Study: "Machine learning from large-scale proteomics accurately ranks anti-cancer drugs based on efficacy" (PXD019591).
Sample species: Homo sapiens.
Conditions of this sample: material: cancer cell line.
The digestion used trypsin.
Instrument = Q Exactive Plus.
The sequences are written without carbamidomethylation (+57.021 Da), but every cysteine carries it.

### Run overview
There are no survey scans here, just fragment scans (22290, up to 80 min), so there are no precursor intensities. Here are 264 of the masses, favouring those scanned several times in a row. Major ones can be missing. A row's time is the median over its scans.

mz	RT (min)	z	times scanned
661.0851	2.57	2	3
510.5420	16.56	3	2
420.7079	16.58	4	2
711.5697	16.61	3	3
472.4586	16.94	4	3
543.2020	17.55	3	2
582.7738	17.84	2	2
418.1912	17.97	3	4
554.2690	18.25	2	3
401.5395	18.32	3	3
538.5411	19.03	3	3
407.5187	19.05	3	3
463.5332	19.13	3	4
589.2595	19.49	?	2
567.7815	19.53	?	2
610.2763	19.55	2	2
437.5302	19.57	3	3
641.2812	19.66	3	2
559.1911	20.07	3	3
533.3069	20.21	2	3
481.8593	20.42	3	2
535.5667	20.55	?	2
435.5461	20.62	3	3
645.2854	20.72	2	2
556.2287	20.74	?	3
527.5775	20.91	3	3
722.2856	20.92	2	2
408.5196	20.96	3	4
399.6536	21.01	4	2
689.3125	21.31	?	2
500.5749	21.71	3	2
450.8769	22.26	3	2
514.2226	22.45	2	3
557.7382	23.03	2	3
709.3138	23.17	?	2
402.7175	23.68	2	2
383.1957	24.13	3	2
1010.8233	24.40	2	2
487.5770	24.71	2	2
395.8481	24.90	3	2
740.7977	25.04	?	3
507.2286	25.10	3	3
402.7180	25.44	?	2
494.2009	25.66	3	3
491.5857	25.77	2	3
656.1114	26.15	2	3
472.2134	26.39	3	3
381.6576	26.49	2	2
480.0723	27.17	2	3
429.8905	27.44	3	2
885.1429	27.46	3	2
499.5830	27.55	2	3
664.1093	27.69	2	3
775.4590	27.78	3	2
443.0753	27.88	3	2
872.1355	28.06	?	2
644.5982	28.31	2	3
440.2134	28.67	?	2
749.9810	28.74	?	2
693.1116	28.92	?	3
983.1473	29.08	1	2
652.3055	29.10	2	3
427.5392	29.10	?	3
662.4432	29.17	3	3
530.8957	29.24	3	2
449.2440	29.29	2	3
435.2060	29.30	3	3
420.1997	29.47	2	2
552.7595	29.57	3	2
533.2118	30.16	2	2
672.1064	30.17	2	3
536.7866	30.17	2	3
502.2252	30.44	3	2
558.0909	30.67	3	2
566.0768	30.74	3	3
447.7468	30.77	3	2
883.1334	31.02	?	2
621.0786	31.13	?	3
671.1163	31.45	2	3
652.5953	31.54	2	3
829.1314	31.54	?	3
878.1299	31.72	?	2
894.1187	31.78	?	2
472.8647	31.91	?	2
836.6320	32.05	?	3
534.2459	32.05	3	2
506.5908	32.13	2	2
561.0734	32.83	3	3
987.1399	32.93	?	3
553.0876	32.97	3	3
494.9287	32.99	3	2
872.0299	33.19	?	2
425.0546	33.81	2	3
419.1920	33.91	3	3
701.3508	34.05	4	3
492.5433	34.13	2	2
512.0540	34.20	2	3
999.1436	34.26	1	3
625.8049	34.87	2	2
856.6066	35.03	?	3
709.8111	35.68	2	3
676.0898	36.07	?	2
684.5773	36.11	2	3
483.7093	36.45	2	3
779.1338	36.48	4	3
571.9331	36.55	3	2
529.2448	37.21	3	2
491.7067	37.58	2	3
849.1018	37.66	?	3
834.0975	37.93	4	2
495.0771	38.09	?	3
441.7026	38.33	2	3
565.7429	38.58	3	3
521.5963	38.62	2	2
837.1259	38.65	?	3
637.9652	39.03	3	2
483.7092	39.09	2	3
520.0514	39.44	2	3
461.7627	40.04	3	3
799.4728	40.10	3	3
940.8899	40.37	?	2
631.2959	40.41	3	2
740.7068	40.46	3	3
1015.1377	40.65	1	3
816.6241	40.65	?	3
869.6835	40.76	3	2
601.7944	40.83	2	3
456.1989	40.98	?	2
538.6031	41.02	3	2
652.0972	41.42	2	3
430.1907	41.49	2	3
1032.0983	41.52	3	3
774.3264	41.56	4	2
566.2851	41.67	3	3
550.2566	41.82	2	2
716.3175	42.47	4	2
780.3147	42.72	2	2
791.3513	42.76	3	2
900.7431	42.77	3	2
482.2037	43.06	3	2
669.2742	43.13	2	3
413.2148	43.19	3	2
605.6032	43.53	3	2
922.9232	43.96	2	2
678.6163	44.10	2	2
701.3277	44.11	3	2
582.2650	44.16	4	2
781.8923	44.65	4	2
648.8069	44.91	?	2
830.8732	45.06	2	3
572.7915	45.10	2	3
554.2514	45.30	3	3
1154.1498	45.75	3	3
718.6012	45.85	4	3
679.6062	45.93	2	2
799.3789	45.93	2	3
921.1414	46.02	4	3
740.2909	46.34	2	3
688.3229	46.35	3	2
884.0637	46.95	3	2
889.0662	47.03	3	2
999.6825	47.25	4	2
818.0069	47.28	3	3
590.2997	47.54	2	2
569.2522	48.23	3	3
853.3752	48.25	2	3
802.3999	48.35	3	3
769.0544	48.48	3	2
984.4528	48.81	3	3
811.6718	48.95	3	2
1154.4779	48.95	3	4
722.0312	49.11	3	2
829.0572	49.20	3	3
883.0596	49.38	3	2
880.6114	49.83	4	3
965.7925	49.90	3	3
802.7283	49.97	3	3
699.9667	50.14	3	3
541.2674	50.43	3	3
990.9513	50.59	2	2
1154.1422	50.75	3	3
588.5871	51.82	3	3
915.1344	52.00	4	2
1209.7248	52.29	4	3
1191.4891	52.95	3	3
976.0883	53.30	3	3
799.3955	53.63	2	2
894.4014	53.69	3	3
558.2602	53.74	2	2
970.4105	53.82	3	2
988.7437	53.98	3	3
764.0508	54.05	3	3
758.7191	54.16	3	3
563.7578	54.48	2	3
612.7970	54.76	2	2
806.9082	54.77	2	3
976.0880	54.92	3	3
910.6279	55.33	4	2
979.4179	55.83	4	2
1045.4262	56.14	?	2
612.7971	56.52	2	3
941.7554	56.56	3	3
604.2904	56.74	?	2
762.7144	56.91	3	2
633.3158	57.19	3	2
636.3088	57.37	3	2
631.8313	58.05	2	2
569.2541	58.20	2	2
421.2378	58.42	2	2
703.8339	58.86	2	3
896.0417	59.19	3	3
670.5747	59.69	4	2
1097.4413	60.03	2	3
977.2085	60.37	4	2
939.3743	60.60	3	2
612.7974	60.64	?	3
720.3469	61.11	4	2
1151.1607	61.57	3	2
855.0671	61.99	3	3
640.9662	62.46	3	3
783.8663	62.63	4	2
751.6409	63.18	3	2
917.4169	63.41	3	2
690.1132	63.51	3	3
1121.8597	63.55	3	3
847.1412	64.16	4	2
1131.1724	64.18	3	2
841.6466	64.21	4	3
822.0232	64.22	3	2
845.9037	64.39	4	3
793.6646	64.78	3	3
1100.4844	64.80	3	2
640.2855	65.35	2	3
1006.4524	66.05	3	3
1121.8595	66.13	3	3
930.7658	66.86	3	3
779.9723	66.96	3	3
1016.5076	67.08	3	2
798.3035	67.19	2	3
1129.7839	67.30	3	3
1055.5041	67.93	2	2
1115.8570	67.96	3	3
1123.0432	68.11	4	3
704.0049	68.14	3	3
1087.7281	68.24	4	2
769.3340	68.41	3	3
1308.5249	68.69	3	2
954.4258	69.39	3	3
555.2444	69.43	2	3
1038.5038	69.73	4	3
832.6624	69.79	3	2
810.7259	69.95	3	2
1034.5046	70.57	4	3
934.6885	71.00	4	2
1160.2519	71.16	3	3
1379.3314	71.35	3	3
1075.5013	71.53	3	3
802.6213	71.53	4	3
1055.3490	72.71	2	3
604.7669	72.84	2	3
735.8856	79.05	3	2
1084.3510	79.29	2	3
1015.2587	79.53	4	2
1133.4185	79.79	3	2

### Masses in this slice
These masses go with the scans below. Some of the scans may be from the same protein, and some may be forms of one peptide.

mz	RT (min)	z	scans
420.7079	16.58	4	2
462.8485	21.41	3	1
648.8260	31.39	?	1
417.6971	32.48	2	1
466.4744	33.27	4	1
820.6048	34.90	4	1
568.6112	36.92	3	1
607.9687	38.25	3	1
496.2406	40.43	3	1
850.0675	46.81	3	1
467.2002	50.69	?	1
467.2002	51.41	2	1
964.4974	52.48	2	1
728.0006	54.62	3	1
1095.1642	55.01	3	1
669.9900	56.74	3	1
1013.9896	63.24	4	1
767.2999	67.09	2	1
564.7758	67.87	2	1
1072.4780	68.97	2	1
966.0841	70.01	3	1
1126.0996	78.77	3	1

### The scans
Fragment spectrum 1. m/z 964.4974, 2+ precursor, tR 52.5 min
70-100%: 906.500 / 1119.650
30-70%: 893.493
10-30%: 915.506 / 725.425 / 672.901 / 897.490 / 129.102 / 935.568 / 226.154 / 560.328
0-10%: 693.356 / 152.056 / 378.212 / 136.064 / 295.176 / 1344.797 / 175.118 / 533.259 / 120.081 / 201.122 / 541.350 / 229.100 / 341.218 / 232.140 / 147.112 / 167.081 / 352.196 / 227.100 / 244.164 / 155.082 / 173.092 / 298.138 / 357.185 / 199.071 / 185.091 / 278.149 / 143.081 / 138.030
Fragment matches: PS-H2O internal = 167.081, y1 = 175.118, PS internal = 185.091, a2 = 201.122, PK internal = 226.154, y2 = 232.140, b3-H2O = 298.138, y5 = 541.350, y11 2+ = 560.328, y13 2+ = 672.901, y7 = 725.425, parent-H3PO4 2+ = 915.506, y9 = 935.568, y11 = 1119.650, y13 = 1344.797
Top hit: DLSTS[Phospho]PKPSPIPSPVLGR
Match confidence: 45%
Competing matches: DLS[Phospho]TSPKPSPIPSPVLGR (35%); DLST[Phospho]SPKPSPIPSPVLGR (10%)
The fragments leave the site open.

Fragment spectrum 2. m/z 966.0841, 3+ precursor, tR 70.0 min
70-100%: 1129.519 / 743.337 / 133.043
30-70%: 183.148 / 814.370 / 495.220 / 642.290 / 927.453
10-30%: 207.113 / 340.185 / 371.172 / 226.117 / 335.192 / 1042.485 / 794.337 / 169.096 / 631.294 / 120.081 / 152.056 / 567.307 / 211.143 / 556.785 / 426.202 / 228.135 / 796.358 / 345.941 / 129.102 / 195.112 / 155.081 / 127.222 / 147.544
Fragment matches: Imm-F = 120.081, y1-H2O = 129.102, Imm-C(cam) = 133.043, PG internal = 155.081, PI-CO internal = 183.148, PI internal = 211.143, PGA internal = 226.117, LN internal = 228.135, y3 = 335.192, PIE internal = 340.185, CPI internal = 371.172, y4 = 495.220, y5 = 642.290, y6 = 743.337, y7-H2O = 796.358, y7 = 814.370, y8 = 927.453, y9 = 1042.485, y10 = 1129.519
Top hit: S[Phospho]FCPIELNIN[Deamidated]GSPGAESDLATFCTSK
Match confidence: 75%
Competing matches: S[Phospho]FCPIELN[Deamidated]INGSPGAESDLATFCTSK (15%)

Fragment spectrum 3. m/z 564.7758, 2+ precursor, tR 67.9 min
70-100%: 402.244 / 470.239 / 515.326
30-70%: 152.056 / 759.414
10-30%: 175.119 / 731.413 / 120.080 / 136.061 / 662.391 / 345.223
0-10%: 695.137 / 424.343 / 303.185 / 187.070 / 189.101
Fragment matches: Imm-F = 120.080, y1 = 175.119, b2 = 187.070, y3 = 345.223, y4 = 402.244, y5 = 515.326, y6 = 662.391, y7-H3PO4 = 731.413
Top hit: EGLS[Phospho]FLGGLR
Match confidence: 99%

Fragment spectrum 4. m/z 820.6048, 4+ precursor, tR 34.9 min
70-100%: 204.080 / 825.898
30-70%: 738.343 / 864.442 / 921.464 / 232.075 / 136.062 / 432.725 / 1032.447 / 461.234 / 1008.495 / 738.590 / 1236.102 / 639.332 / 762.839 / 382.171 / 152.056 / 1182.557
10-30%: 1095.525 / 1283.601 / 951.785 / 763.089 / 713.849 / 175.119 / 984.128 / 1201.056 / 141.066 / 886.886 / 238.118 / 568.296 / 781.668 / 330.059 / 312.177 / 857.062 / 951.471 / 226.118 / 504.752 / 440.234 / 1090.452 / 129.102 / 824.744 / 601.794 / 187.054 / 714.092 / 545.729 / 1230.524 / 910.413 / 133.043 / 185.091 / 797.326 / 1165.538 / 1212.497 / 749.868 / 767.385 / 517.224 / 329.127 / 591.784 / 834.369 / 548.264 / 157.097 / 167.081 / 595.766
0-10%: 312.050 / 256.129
Fragment matches: VG-CO internal = 129.102, a1 = 133.043, VG internal = 157.097, PS-H2O internal = 167.081, y1 = 175.119, PS internal = 185.091, a2 = 204.080, PQ internal = 226.118, b2 = 232.075, APS-H2O internal = 238.118, APS internal = 256.129, y2 = 312.177, b3 = 329.127, y7 2+ = 432.725, y3 = 440.234, y8 2+ = 461.234, y9 2+ = 504.752, y10 2+ = 548.264, y4 = 568.296, y11 2+ = 591.784, y5 = 639.332, y31 4+ = 762.839, y31 4+ M+1 = 763.089, y6 = 767.385, y17 2+ = 825.898, y26 3+ = 857.062, y7 = 864.442, y8 = 921.464, y9 = 1008.495, y10 = 1095.525, y23 2+ = 1165.538, y11 = 1182.557, y24 2+ = 1201.056, y26-H3PO4 2+ = 1236.102, y12 = 1283.601
Top hit: CAPSAGS[Phospho]PAAAVGRES[Phospho]PGAAATSSSGPQAQQHR
Match confidence: 80%
Competing matches: CAPS[Phospho]AGSPAAAVGRES[Phospho]PGAAATSSSGPQAQQHR (15%)
The fragments leave the site open.

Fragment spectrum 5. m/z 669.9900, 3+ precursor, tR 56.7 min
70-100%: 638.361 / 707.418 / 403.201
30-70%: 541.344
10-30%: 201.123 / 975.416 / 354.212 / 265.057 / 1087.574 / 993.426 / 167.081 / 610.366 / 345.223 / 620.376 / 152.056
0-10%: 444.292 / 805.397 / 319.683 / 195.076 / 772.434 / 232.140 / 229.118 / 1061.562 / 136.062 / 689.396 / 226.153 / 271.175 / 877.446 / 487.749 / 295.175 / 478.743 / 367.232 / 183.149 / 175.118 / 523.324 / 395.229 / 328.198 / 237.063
Fragment matches: y1 = 175.118, a2 = 201.123, PK internal = 226.153, b2 = 229.118, y2 = 232.140, S[Phospho]P-CO internal = 237.063, S[Phospho]P internal = 265.057, y5 2+ = 271.175, y3-NH3 = 328.198, y3 = 345.223, y7-H3PO4 2+ = 354.212, PVLG internal = 367.232, PSPI internal = 395.229, y7 2+ = 403.201, y4 = 444.292, y5 = 541.344, y6-H3PO4 = 610.366, PKPSPI internal = 620.376, y7-H3PO4 = 707.418, y7 = 805.397, b9-H2O = 975.416, b9 = 993.426
Top hit: DLSTS[Phospho]PKPSPIPS[Phospho]PVLGR
Match confidence: 55%
Competing matches: DLS[Phospho]TSPKPSPIPS[Phospho]PVLGR (25%); DLST[Phospho]SPKPSPIPS[Phospho]PVLGR (15%)
The fragments leave the site open.

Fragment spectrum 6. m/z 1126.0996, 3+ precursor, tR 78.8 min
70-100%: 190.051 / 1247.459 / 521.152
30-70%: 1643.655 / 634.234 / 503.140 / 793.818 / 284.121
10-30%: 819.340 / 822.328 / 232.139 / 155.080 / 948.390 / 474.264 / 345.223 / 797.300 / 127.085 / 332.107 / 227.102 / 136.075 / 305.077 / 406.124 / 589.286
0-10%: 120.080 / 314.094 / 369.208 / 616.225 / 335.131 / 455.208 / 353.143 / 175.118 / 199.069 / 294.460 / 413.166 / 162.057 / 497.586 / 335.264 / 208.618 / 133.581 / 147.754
Fragment matches: Imm-F = 120.080, GP-CO internal = 127.085, Imm-Y = 136.075, GP internal = 155.080, a1 = 162.057, y1 = 175.118, b1 = 190.051, PE internal = 227.102, y2 = 232.139, GPE internal = 284.121, b2 = 305.077, DTD-H2O internal = 314.094, DTD internal = 332.107, GNY internal = 335.131, y3 = 345.223, b3 = 406.124, PELD internal = 455.208, y4 = 474.264, b4-H2O = 503.140, b4 = 521.152, y5 = 589.286, b5-H2O = 616.225, b5 = 634.234, y14-H3PO4 2+ = 793.818, b6 = 797.300, y7 = 819.340, y15-H3PO4 2+ = 822.328, y8 = 948.390, y11-H3PO4 = 1247.459, y15-H3PO4 = 1643.655
Top hit: [Acetyl]-M[Oxidation]DTDLYDEFGNYIGPELDS[Phospho]DEDDDELGR
Match confidence: 99%

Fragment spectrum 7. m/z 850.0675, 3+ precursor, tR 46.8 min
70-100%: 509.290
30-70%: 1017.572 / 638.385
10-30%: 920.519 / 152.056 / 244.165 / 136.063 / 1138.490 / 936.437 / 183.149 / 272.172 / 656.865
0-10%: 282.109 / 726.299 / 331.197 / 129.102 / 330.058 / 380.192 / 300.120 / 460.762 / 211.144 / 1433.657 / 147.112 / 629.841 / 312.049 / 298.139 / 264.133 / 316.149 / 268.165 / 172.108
Fragment matches: y1-H2O = 129.102, y1 = 147.112, PL-CO internal = 183.149, PL internal = 211.144, y2 = 244.165, PLG internal = 268.165, b3-H2O = 282.109, b3 = 300.120, y3 = 331.197, PPGQ internal = 380.192, y9 2+ = 460.762, y10 2+ = 509.290, y6 = 638.385, y13 2+ = 656.865, y9 = 920.519, y10 = 1017.572, b11-H3PO4 = 1138.490, b14-H3PO4 = 1433.657
Top hit: DSPLGPCRGES[Phospho]PPTPPGQPPISPK
Match confidence: 85%
Competing matches: DS[Phospho]PLGPCRGESPPTPPGQPPISPK (5%)
The fragments leave the site open.

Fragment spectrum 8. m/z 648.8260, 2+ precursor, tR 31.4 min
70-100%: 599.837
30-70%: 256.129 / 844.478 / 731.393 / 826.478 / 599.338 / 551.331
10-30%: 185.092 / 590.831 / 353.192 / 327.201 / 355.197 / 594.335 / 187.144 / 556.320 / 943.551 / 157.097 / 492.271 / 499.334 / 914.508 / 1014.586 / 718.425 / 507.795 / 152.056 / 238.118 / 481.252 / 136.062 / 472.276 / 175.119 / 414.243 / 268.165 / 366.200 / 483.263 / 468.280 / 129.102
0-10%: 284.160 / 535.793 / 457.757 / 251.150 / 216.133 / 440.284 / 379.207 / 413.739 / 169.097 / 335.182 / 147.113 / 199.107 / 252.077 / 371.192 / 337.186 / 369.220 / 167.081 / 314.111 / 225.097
Fragment matches: y1-H2O = 129.102, y1 = 147.113, a2 = 157.097, b2-H2O = 167.081, PA internal = 169.097, b2 = 185.092, y2-H3PO4 = 216.133, b3-H2O = 238.118, LH internal = 251.150, b3 = 256.129, PAV internal = 268.165, y2 = 314.111, a4 = 327.201, b4-H2O = 337.186, y3-H3PO4 = 353.192, b4 = 355.197, y6-H3PO4 2+ = 366.200, HLQ internal = 379.207, a5 = 440.284, b5 = 468.280, y8-H3PO4 2+ = 472.276, y4-H3PO4 = 481.252, b9-H2O 2+ = 483.263, b9 2+ = 492.271, y9-H3PO4 2+ = 507.795, y10-H3PO4 2+ = 556.320, y5-H3PO4 = 594.335, parent-H3PO4 2+ = 599.837, b7 = 718.425, y6-H3PO4 = 731.393, y7-H3PO4 = 844.478, y8-H3PO4 = 943.551, y9-H3PO4 = 1014.586
Top hit: SPAVLHLQHS[Phospho]K
Match confidence: 99%

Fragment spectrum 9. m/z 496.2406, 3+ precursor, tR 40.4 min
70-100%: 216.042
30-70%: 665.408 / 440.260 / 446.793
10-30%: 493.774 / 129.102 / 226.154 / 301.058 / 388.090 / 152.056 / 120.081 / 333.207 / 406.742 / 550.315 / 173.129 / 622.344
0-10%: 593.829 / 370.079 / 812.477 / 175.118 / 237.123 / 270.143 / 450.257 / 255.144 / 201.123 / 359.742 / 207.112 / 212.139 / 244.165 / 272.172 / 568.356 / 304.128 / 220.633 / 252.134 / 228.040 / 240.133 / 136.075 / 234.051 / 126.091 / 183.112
Fragment matches: Imm-F = 120.081, Imm-Y = 136.075, SL-CO internal = 173.129, y1 = 175.118, SL-H2O internal = 183.112, SL internal = 201.123, a1 = 216.042, y4 2+ = 220.633, PK internal = 226.154, y2-NH3 = 255.144, y2 = 272.172, b2 = 301.058, y6 2+ = 333.207, b3-H2O = 370.079, b3 = 388.090, y7 2+ = 406.742, y4 = 440.260, y8 2+ = 450.257, y9 2+ = 493.774, y10 2+ = 550.315, y5 = 568.356, y11 2+ = 593.829, y12 2+ = 622.344, y6 = 665.408, y7 = 812.477
Top hit: Y[Phospho]GSLSSFPKPAPR
Match confidence: 99%

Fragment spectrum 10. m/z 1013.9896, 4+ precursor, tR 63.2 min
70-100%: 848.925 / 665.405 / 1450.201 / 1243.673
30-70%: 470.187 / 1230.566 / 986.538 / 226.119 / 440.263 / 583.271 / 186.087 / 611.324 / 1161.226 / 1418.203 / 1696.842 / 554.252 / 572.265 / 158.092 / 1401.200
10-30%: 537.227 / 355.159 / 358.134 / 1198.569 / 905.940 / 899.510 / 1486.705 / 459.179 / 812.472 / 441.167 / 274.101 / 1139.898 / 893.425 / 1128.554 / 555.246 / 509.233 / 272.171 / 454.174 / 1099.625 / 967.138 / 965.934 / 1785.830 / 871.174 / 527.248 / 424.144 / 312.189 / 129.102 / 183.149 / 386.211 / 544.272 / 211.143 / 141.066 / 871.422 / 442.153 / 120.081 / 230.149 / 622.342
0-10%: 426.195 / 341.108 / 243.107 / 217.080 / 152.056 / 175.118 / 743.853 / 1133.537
Compared with scan 9, this peptide measures about 2566.23 Da heavier. The peaks in common include scan 9's y1, y2, y4, y6, y7 and y12 2+.
Fragment matches: Imm-F = 120.081, a2 = 158.092, y1 = 175.118, LP-CO internal = 183.149, b2 = 186.087, LP internal = 211.143, DT internal = 217.080, PQ internal = 226.119, TK internal = 230.149, b3 = 243.107, y2 = 272.171, GDT internal = 274.101, TLP internal = 312.189, b4-NH3 = 341.108, PQE internal = 355.159, b4 = 358.134, y4 = 440.263, b5-H2O = 441.167, b5-NH3 = 442.153, PLY[Phospho] internal = 454.174, b5 = 459.179, PQED internal = 470.187, a6 = 544.272, b6-H2O = 554.252, b6-NH3 = 555.246, b6 = 572.265, PQEDL internal = 583.271, y12 2+ = 622.342, y6 = 665.405, y13 2+ = 743.853, y7 = 812.472, y15 2+ = 848.925, y8 = 899.510, y16 2+ = 905.940, y25 3+ = 967.138, y9 = 986.538, y10 = 1099.625, y30 3+ = 1161.226, y21-CH4SO 2+ = 1198.569, y21 2+ = 1230.566, y12 = 1243.673, y25-CH4SO 2+ = 1418.203, y25 2+ = 1450.201, y13 = 1486.705, y15 = 1696.842
Top hit: NAGDTLPQEDLPLTKPEM[Oxidation]FENPLY[Phospho]GSLSSFPKPAPR
Match confidence: 99%

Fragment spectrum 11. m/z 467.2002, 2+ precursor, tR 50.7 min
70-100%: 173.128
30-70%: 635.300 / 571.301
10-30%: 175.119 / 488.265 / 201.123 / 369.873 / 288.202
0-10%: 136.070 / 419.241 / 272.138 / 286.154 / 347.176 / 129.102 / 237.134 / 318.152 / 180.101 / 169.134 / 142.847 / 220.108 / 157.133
Fragment matches: a2 = 173.128, y1 = 175.119, b2 = 201.123, y2 = 288.202, y5-H3PO4 2+ = 318.152, y3 = 419.241, y4-H3PO4 = 488.265, y5-H3PO4 = 635.300
Top hit: SLM[Oxidation]S[Phospho]MIR
Match confidence: 99%

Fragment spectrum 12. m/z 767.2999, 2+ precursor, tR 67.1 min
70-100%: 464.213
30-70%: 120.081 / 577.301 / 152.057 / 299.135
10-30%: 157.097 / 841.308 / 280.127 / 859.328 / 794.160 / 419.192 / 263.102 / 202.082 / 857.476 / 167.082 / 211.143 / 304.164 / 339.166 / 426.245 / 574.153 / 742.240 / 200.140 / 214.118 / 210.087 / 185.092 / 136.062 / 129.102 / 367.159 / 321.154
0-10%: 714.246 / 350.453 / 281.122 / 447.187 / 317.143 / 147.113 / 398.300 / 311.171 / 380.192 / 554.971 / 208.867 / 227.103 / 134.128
Fragment matches: Imm-F = 120.081, b2 = 214.118, y2-NH3 = 263.102, y2 = 280.127, PSN-H2O internal = 281.122, PSN internal = 299.135, y3 = 367.159, y4-NH3 = 447.187, y4 = 464.213, y5 = 577.301, b8-H3PO4 = 859.328
Top hit: VNSDCDS[Phospho]VLPSNF
Match confidence: 50%
Competing matches: VNS[Phospho]DCDSVLPSNF (35%)
The fragments leave the site open.

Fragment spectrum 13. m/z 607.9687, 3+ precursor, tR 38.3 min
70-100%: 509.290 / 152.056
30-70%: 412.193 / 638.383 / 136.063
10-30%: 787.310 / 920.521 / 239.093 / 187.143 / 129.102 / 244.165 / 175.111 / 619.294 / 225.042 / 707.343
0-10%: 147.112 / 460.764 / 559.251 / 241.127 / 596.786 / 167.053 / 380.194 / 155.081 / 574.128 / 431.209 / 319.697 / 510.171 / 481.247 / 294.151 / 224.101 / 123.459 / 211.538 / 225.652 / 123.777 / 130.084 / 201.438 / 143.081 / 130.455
Compared with scan 7, this peptide measures about 726.30 Da lighter. The peaks in common include that scan's y1, y2, y6, y9, y9 2+ and y10 2+.
Fragment matches: y1-H2O = 129.102, y1 = 147.112, PG internal = 155.081, y2 = 244.165, y6 2+ = 319.697, PPGQ internal = 380.194, b4-H3PO4 = 412.193, y9 2+ = 460.764, y10 2+ = 509.290, b4 = 510.171, y6 = 638.383, b7-H3PO4 = 707.343, b7-H2O = 787.310, y9 = 920.521
Top hit: RGES[Phospho]PPTPPGQPPISPK
Match confidence: 90%

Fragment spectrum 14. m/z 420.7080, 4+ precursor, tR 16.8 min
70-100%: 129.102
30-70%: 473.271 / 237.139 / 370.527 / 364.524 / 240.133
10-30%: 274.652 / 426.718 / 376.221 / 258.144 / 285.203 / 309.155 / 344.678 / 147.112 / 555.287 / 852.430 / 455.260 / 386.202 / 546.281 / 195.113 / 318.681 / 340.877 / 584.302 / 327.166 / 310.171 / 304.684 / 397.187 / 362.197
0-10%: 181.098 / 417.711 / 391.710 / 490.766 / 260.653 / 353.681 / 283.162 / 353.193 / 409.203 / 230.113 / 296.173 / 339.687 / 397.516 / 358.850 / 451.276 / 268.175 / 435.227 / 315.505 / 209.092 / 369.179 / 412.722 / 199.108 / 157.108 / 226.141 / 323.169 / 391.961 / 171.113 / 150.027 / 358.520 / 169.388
Fragment matches: y1-H2O = 129.102, y1 = 147.112, PT-CO internal = 171.113, PT-H2O internal = 181.098, PT internal = 199.108, b4-H3PO4 2+ = 226.141, TQ internal = 230.113, y4 2+ = 237.139, y2-NH3 = 258.144, b2-NH3 = 268.175, b5-H3PO4 2+ = 283.162, b2 = 285.203, PTQ-H2O internal = 309.155, b6-H3PO4 2+ = 318.681, PTQ internal = 327.166, b7-H3PO4 2+ = 362.197, y3 = 376.221, b8-H3PO4 2+ = 426.718, b4-H3PO4 = 451.276, y4-H2O = 455.260, y4 = 473.271, b9-H3PO4 2+ = 490.766, b10-H3PO4 2+ = 555.287, y5-H2O = 584.302, b8-H3PO4 = 852.430
Top hit: RKPS[Phospho]NASEKEPTQK
Match confidence: 98%

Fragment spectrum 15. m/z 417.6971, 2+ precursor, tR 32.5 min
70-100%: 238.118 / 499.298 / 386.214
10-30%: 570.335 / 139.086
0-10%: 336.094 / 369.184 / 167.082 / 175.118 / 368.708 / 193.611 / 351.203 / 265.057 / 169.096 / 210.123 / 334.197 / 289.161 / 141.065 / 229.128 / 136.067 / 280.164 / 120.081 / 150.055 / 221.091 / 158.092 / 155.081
Fragment matches: PG internal = 155.081, y1-NH3 = 158.092, b2-H3PO4 = 167.082, PA internal = 169.096, y1 = 175.118, y4 2+ = 193.611, b3-H3PO4 = 238.118, b2 = 265.057, y3 = 289.161, y7 2+ = 334.197, b3 = 336.094, b4-H3PO4 = 351.203, parent-H3PO4 2+ = 368.708, y4-NH3 = 369.184, y4 = 386.214, y5 = 499.298, y6 = 570.335
Top hit: S[Phospho]PALPGGR
Match confidence: 99%

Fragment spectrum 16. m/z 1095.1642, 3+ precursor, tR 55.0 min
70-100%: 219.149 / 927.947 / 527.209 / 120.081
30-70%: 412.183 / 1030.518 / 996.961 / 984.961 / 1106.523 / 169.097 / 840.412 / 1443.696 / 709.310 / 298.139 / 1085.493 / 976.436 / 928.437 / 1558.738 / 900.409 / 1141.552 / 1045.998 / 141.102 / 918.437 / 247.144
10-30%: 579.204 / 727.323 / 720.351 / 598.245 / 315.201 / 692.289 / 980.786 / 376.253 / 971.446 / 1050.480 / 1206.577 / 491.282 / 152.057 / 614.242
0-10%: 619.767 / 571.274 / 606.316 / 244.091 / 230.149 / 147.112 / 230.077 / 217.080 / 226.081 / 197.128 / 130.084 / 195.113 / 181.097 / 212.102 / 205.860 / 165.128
Fragment matches: Imm-F = 120.081, y1-NH3 = 130.084, y1 = 147.112, a2 = 219.149, y2-H2O = 230.149, b2 = 247.144, PAE internal = 298.139, y3 = 376.253, PAEN internal = 412.183, y4 = 491.282, PAEND internal = 527.209, PAQDGE internal = 598.245, y5 = 606.316, PAENDS internal = 614.242, y10-H2O 2+ = 619.767, y6 = 720.351, y17-H3PO4 2+ = 927.947, y18-H3PO4 2+ = 984.961, y9-H3PO4 = 1030.518, y19-H3PO4 2+ = 1050.480, y13-H3PO4 = 1443.696, y14-H3PO4 = 1558.738
Top hit: FVPAENDSILMNPAQDGEVQLS[Phospho]QNDDKTK
Match confidence: 90%

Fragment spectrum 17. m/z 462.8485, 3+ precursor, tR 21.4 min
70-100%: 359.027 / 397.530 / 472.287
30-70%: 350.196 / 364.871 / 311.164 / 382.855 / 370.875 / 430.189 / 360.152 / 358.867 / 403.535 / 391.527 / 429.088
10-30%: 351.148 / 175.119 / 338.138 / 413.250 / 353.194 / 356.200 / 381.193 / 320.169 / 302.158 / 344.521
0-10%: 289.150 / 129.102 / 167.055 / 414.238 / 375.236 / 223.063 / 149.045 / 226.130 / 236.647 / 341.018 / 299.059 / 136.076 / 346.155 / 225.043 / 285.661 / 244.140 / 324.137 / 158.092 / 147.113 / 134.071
Fragment matches: no ion series assigned
Top hit: unassigned

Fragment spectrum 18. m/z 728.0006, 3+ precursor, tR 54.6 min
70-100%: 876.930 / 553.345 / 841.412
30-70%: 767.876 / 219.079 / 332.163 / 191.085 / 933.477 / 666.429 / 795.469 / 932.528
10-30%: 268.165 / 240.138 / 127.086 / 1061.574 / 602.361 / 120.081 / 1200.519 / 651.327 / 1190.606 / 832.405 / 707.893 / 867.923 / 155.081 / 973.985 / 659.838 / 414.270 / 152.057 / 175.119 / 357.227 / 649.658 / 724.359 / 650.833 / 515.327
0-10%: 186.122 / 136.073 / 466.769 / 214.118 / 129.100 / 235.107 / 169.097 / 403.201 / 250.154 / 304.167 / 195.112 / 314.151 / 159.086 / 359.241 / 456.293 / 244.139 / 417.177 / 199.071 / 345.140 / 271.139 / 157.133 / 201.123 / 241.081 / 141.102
Fragment matches: Imm-F = 120.081, b2-CH4SO = 155.081, y1 = 175.119, a2 = 191.085, b2 = 219.079, FS internal = 235.107, y2-H3PO4 = 244.139, b3-CH4SO = 268.165, a3 = 304.167, b3-H2O = 314.151, b3 = 332.163, SEQ internal = 345.140, y3-H3PO4 = 357.227, b4 = 403.201, y4-H3PO4 = 456.293, y8-H3PO4 2+ = 466.769, y5-H3PO4 = 553.345, y5 = 651.327, y11-H3PO4 2+ = 659.838, y6-H3PO4 = 666.429, y12-H3PO4 2+ = 724.359, y13-H3PO4 2+ = 767.876, y7-H3PO4 = 795.469, y14-H3PO4 2+ = 841.412, y15-H3PO4 2+ = 876.930, y8-H3PO4 = 932.528, y16-H3PO4 2+ = 933.477, y9-H3PO4 = 1061.574, y10-H3PO4 = 1190.606
Top hit: M[Oxidation]ALAFSEQEEHELPVLS[Phospho]R
Match confidence: 99%

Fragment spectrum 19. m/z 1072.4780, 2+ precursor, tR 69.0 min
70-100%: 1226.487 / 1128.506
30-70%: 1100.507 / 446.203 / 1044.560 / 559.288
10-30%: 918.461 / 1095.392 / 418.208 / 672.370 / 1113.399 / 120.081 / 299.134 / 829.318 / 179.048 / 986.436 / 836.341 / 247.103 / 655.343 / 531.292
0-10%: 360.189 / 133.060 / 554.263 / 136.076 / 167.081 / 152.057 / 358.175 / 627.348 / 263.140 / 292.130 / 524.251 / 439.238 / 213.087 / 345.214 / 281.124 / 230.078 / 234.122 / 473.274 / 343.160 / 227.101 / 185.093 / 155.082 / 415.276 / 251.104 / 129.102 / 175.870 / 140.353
Fragment matches: Imm-F = 120.081, y1 = 133.060, PS-H2O internal = 167.081, PS internal = 185.093, y3-NH3 = 230.078, y3 = 247.103, PSN-H2O internal = 281.124, PSN internal = 299.134, y4-NH3 = 343.160, y4 = 360.189, b4-H3PO4 = 439.238, PSNF internal = 446.203, y5 = 473.274, b5-H3PO4 = 554.263, PSNFL internal = 559.288, PSNFLL internal = 672.370, b7-H3PO4 = 829.318, b14 2+ = 836.341, y9 = 918.461, b9-H2O = 1095.392, b9 = 1113.399, b10-H3PO4 = 1128.506, b10 = 1226.487
Top hit: RVNS[Phospho]DCDSVLPSNFLLGGN
Match confidence: 98%

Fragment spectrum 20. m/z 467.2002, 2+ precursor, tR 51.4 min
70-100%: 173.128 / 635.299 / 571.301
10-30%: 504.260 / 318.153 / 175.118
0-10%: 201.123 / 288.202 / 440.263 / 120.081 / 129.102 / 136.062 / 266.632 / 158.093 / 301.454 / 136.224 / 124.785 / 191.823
The same precursor as scan 11. A modification may sit on another residue here, which would move the fragments between the two sites. The peaks in common include that scan's b2, y1 and y2.
Fragment matches: y1-NH3 = 158.093, a2 = 173.128, y1 = 175.118, b2 = 201.123, y2 = 288.202, y5-H3PO4 2+ = 318.153, y4-H3PO4 = 504.260, y5-H3PO4 = 635.299
Top hit: SLMS[Phospho]M[Oxidation]IR
Match confidence: 95%

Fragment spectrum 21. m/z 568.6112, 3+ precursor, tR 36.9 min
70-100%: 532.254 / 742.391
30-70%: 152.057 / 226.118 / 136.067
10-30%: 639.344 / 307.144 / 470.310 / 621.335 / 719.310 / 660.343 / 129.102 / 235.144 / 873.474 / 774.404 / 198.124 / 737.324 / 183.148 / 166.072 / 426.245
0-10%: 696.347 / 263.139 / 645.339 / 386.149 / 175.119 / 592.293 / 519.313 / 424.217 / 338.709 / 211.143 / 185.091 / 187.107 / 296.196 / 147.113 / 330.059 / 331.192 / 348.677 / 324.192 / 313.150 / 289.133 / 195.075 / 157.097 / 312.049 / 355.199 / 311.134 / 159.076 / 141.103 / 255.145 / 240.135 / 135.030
Fragment matches: y1-H2O = 129.102, y1 = 147.113, SP-CO internal = 157.097, PL-CO internal = 183.148, SP internal = 185.091, b2-H3PO4 = 198.124, PL internal = 211.143, PQ internal = 226.118, y2-H2O = 289.133, y2 = 307.144, SPQ internal = 313.150, PGSL internal = 355.199, PQC internal = 386.149, y4 = 532.254, b7-H3PO4 = 639.344, y5 = 645.339, y13-NH3 2+ = 696.347, b7-H2O = 719.310, b7 = 737.324, y6 = 742.391
Top hit: KS[Phospho]PGSLSPQPLPQCK
Match confidence: 60%
Competing matches: KSPGSLS[Phospho]PQPLPQCK (25%); KSPGS[Phospho]LSPQPLPQCK (15%)
The fragments leave the site open.

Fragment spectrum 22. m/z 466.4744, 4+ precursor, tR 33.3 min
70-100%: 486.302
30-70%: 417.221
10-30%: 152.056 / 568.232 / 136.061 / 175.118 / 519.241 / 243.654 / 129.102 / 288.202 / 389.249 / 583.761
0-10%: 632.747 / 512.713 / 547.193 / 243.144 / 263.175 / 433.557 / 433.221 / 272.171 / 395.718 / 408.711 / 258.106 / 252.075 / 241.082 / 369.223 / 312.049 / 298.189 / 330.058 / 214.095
Fragment matches: y1 = 175.118, b2 = 243.144, y4 2+ = 243.654, QE internal = 258.106, y2 = 288.202, y3 = 389.249, y4 = 486.302, b11-H3PO4 2+ = 519.241, b11 2+ = 568.232, b12-H3PO4 2+ = 583.761, b12 2+ = 632.747
Top hit: KNSTGSGHS[Phospho]AQELPTIR
Match confidence: 30%
Competing matches: KNS[Phospho]TGSGHSAQELPTIR (25%); KNSTGS[Phospho]GHSAQELPTIR (20%); KNST[Phospho]GSGHSAQELPTIR (10%)
The fragments leave the site open.

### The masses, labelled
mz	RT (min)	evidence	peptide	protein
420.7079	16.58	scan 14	RKPS[Phospho]NASEKEPTQK	SASH3
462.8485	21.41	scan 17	not assigned	-
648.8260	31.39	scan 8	SPAVLHLQHS[Phospho]K	INPP5D
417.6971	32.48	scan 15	S[Phospho]PALPGGR	MEFV
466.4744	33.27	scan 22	KNSTGSGHS[Phospho]AQELPTIR (site uncertain)	URI1
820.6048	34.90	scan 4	CAPSAGS[Phospho]PAAAVGRES[Phospho]PGAAATSSSGPQAQQHR (site uncertain)	MEPCE
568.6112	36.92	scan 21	KS[Phospho]PGSLSPQPLPQCK (site uncertain)	MEFV
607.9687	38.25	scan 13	RGES[Phospho]PPTPPGQPPISPK	INPP5D
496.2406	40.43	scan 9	Y[Phospho]GSLSSFPKPAPR	INPP5D
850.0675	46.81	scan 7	DSPLGPCRGES[Phospho]PPTPPGQPPISPK (site uncertain)	INPP5D
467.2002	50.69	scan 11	SLM[Oxidation]S[Phospho]MIR	SHTN1
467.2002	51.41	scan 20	SLMS[Phospho]M[Oxidation]IR	SHTN1
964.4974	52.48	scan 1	DLSTS[Phospho]PKPSPIPSPVLGR (site uncertain)	EHBP1
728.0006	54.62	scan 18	M[Oxidation]ALAFSEQEEHELPVLS[Phospho]R	SASH3
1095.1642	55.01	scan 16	FVPAENDSILMNPAQDGEVQLS[Phospho]QNDDKTK	TP53BP1
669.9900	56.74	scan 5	DLSTS[Phospho]PKPSPIPS[Phospho]PVLGR (site uncertain)	EHBP1
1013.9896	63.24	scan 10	NAGDTLPQEDLPLTKPEM[Oxidation]FENPLY[Phospho]GSLSSFPKPAPR	INPP5D
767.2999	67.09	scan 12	VNSDCDS[Phospho]VLPSNF (site uncertain)	MEPCE
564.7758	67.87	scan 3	EGLS[Phospho]FLGGLR	RAB11FIP1
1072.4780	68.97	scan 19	RVNS[Phospho]DCDSVLPSNFLLGGN	MEPCE
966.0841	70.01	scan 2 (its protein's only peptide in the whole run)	S[Phospho]FCPIELNIN[Deamidated]GSPGAESDLATFCTSK (uncertain)	SETD2 (rests on one peptide)
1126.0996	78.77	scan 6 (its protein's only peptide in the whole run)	[Acetyl]-M[Oxidation]DTDLYDEFGNYIGPELDS[Phospho]DEDDDELGR	EFTUD2 (rests on one peptide)

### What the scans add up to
- Scans 4, 12 and 19: 3 peptides of 7SK snRNA methylphosphate capping enzyme (MEPCE, Q7L2J0). These scans cover residues 54-86 and 172-190 of its 689 residues.
- Scans 7, 8, 9, 10 and 13: 5 peptides of Phosphatidylinositol 3,4,5-trisphosphate 5-phosphatase 1 (INPP5D, Q92835). These scans cover residues 950-973, 999-1034 and 1147-1157 of its 1189 residues.
- Scans 14 and 18: 2 peptides of SAM and SH3 domain-containing protein 3 (SASH3, O75995). These scans cover residues 4-17 and 126-143 of its 380 residues.
- Scans 15 and 21: 2 peptides of Pyrin (MEFV, O15553). These scans cover residues 179-186 and 362-376 of its 781 residues.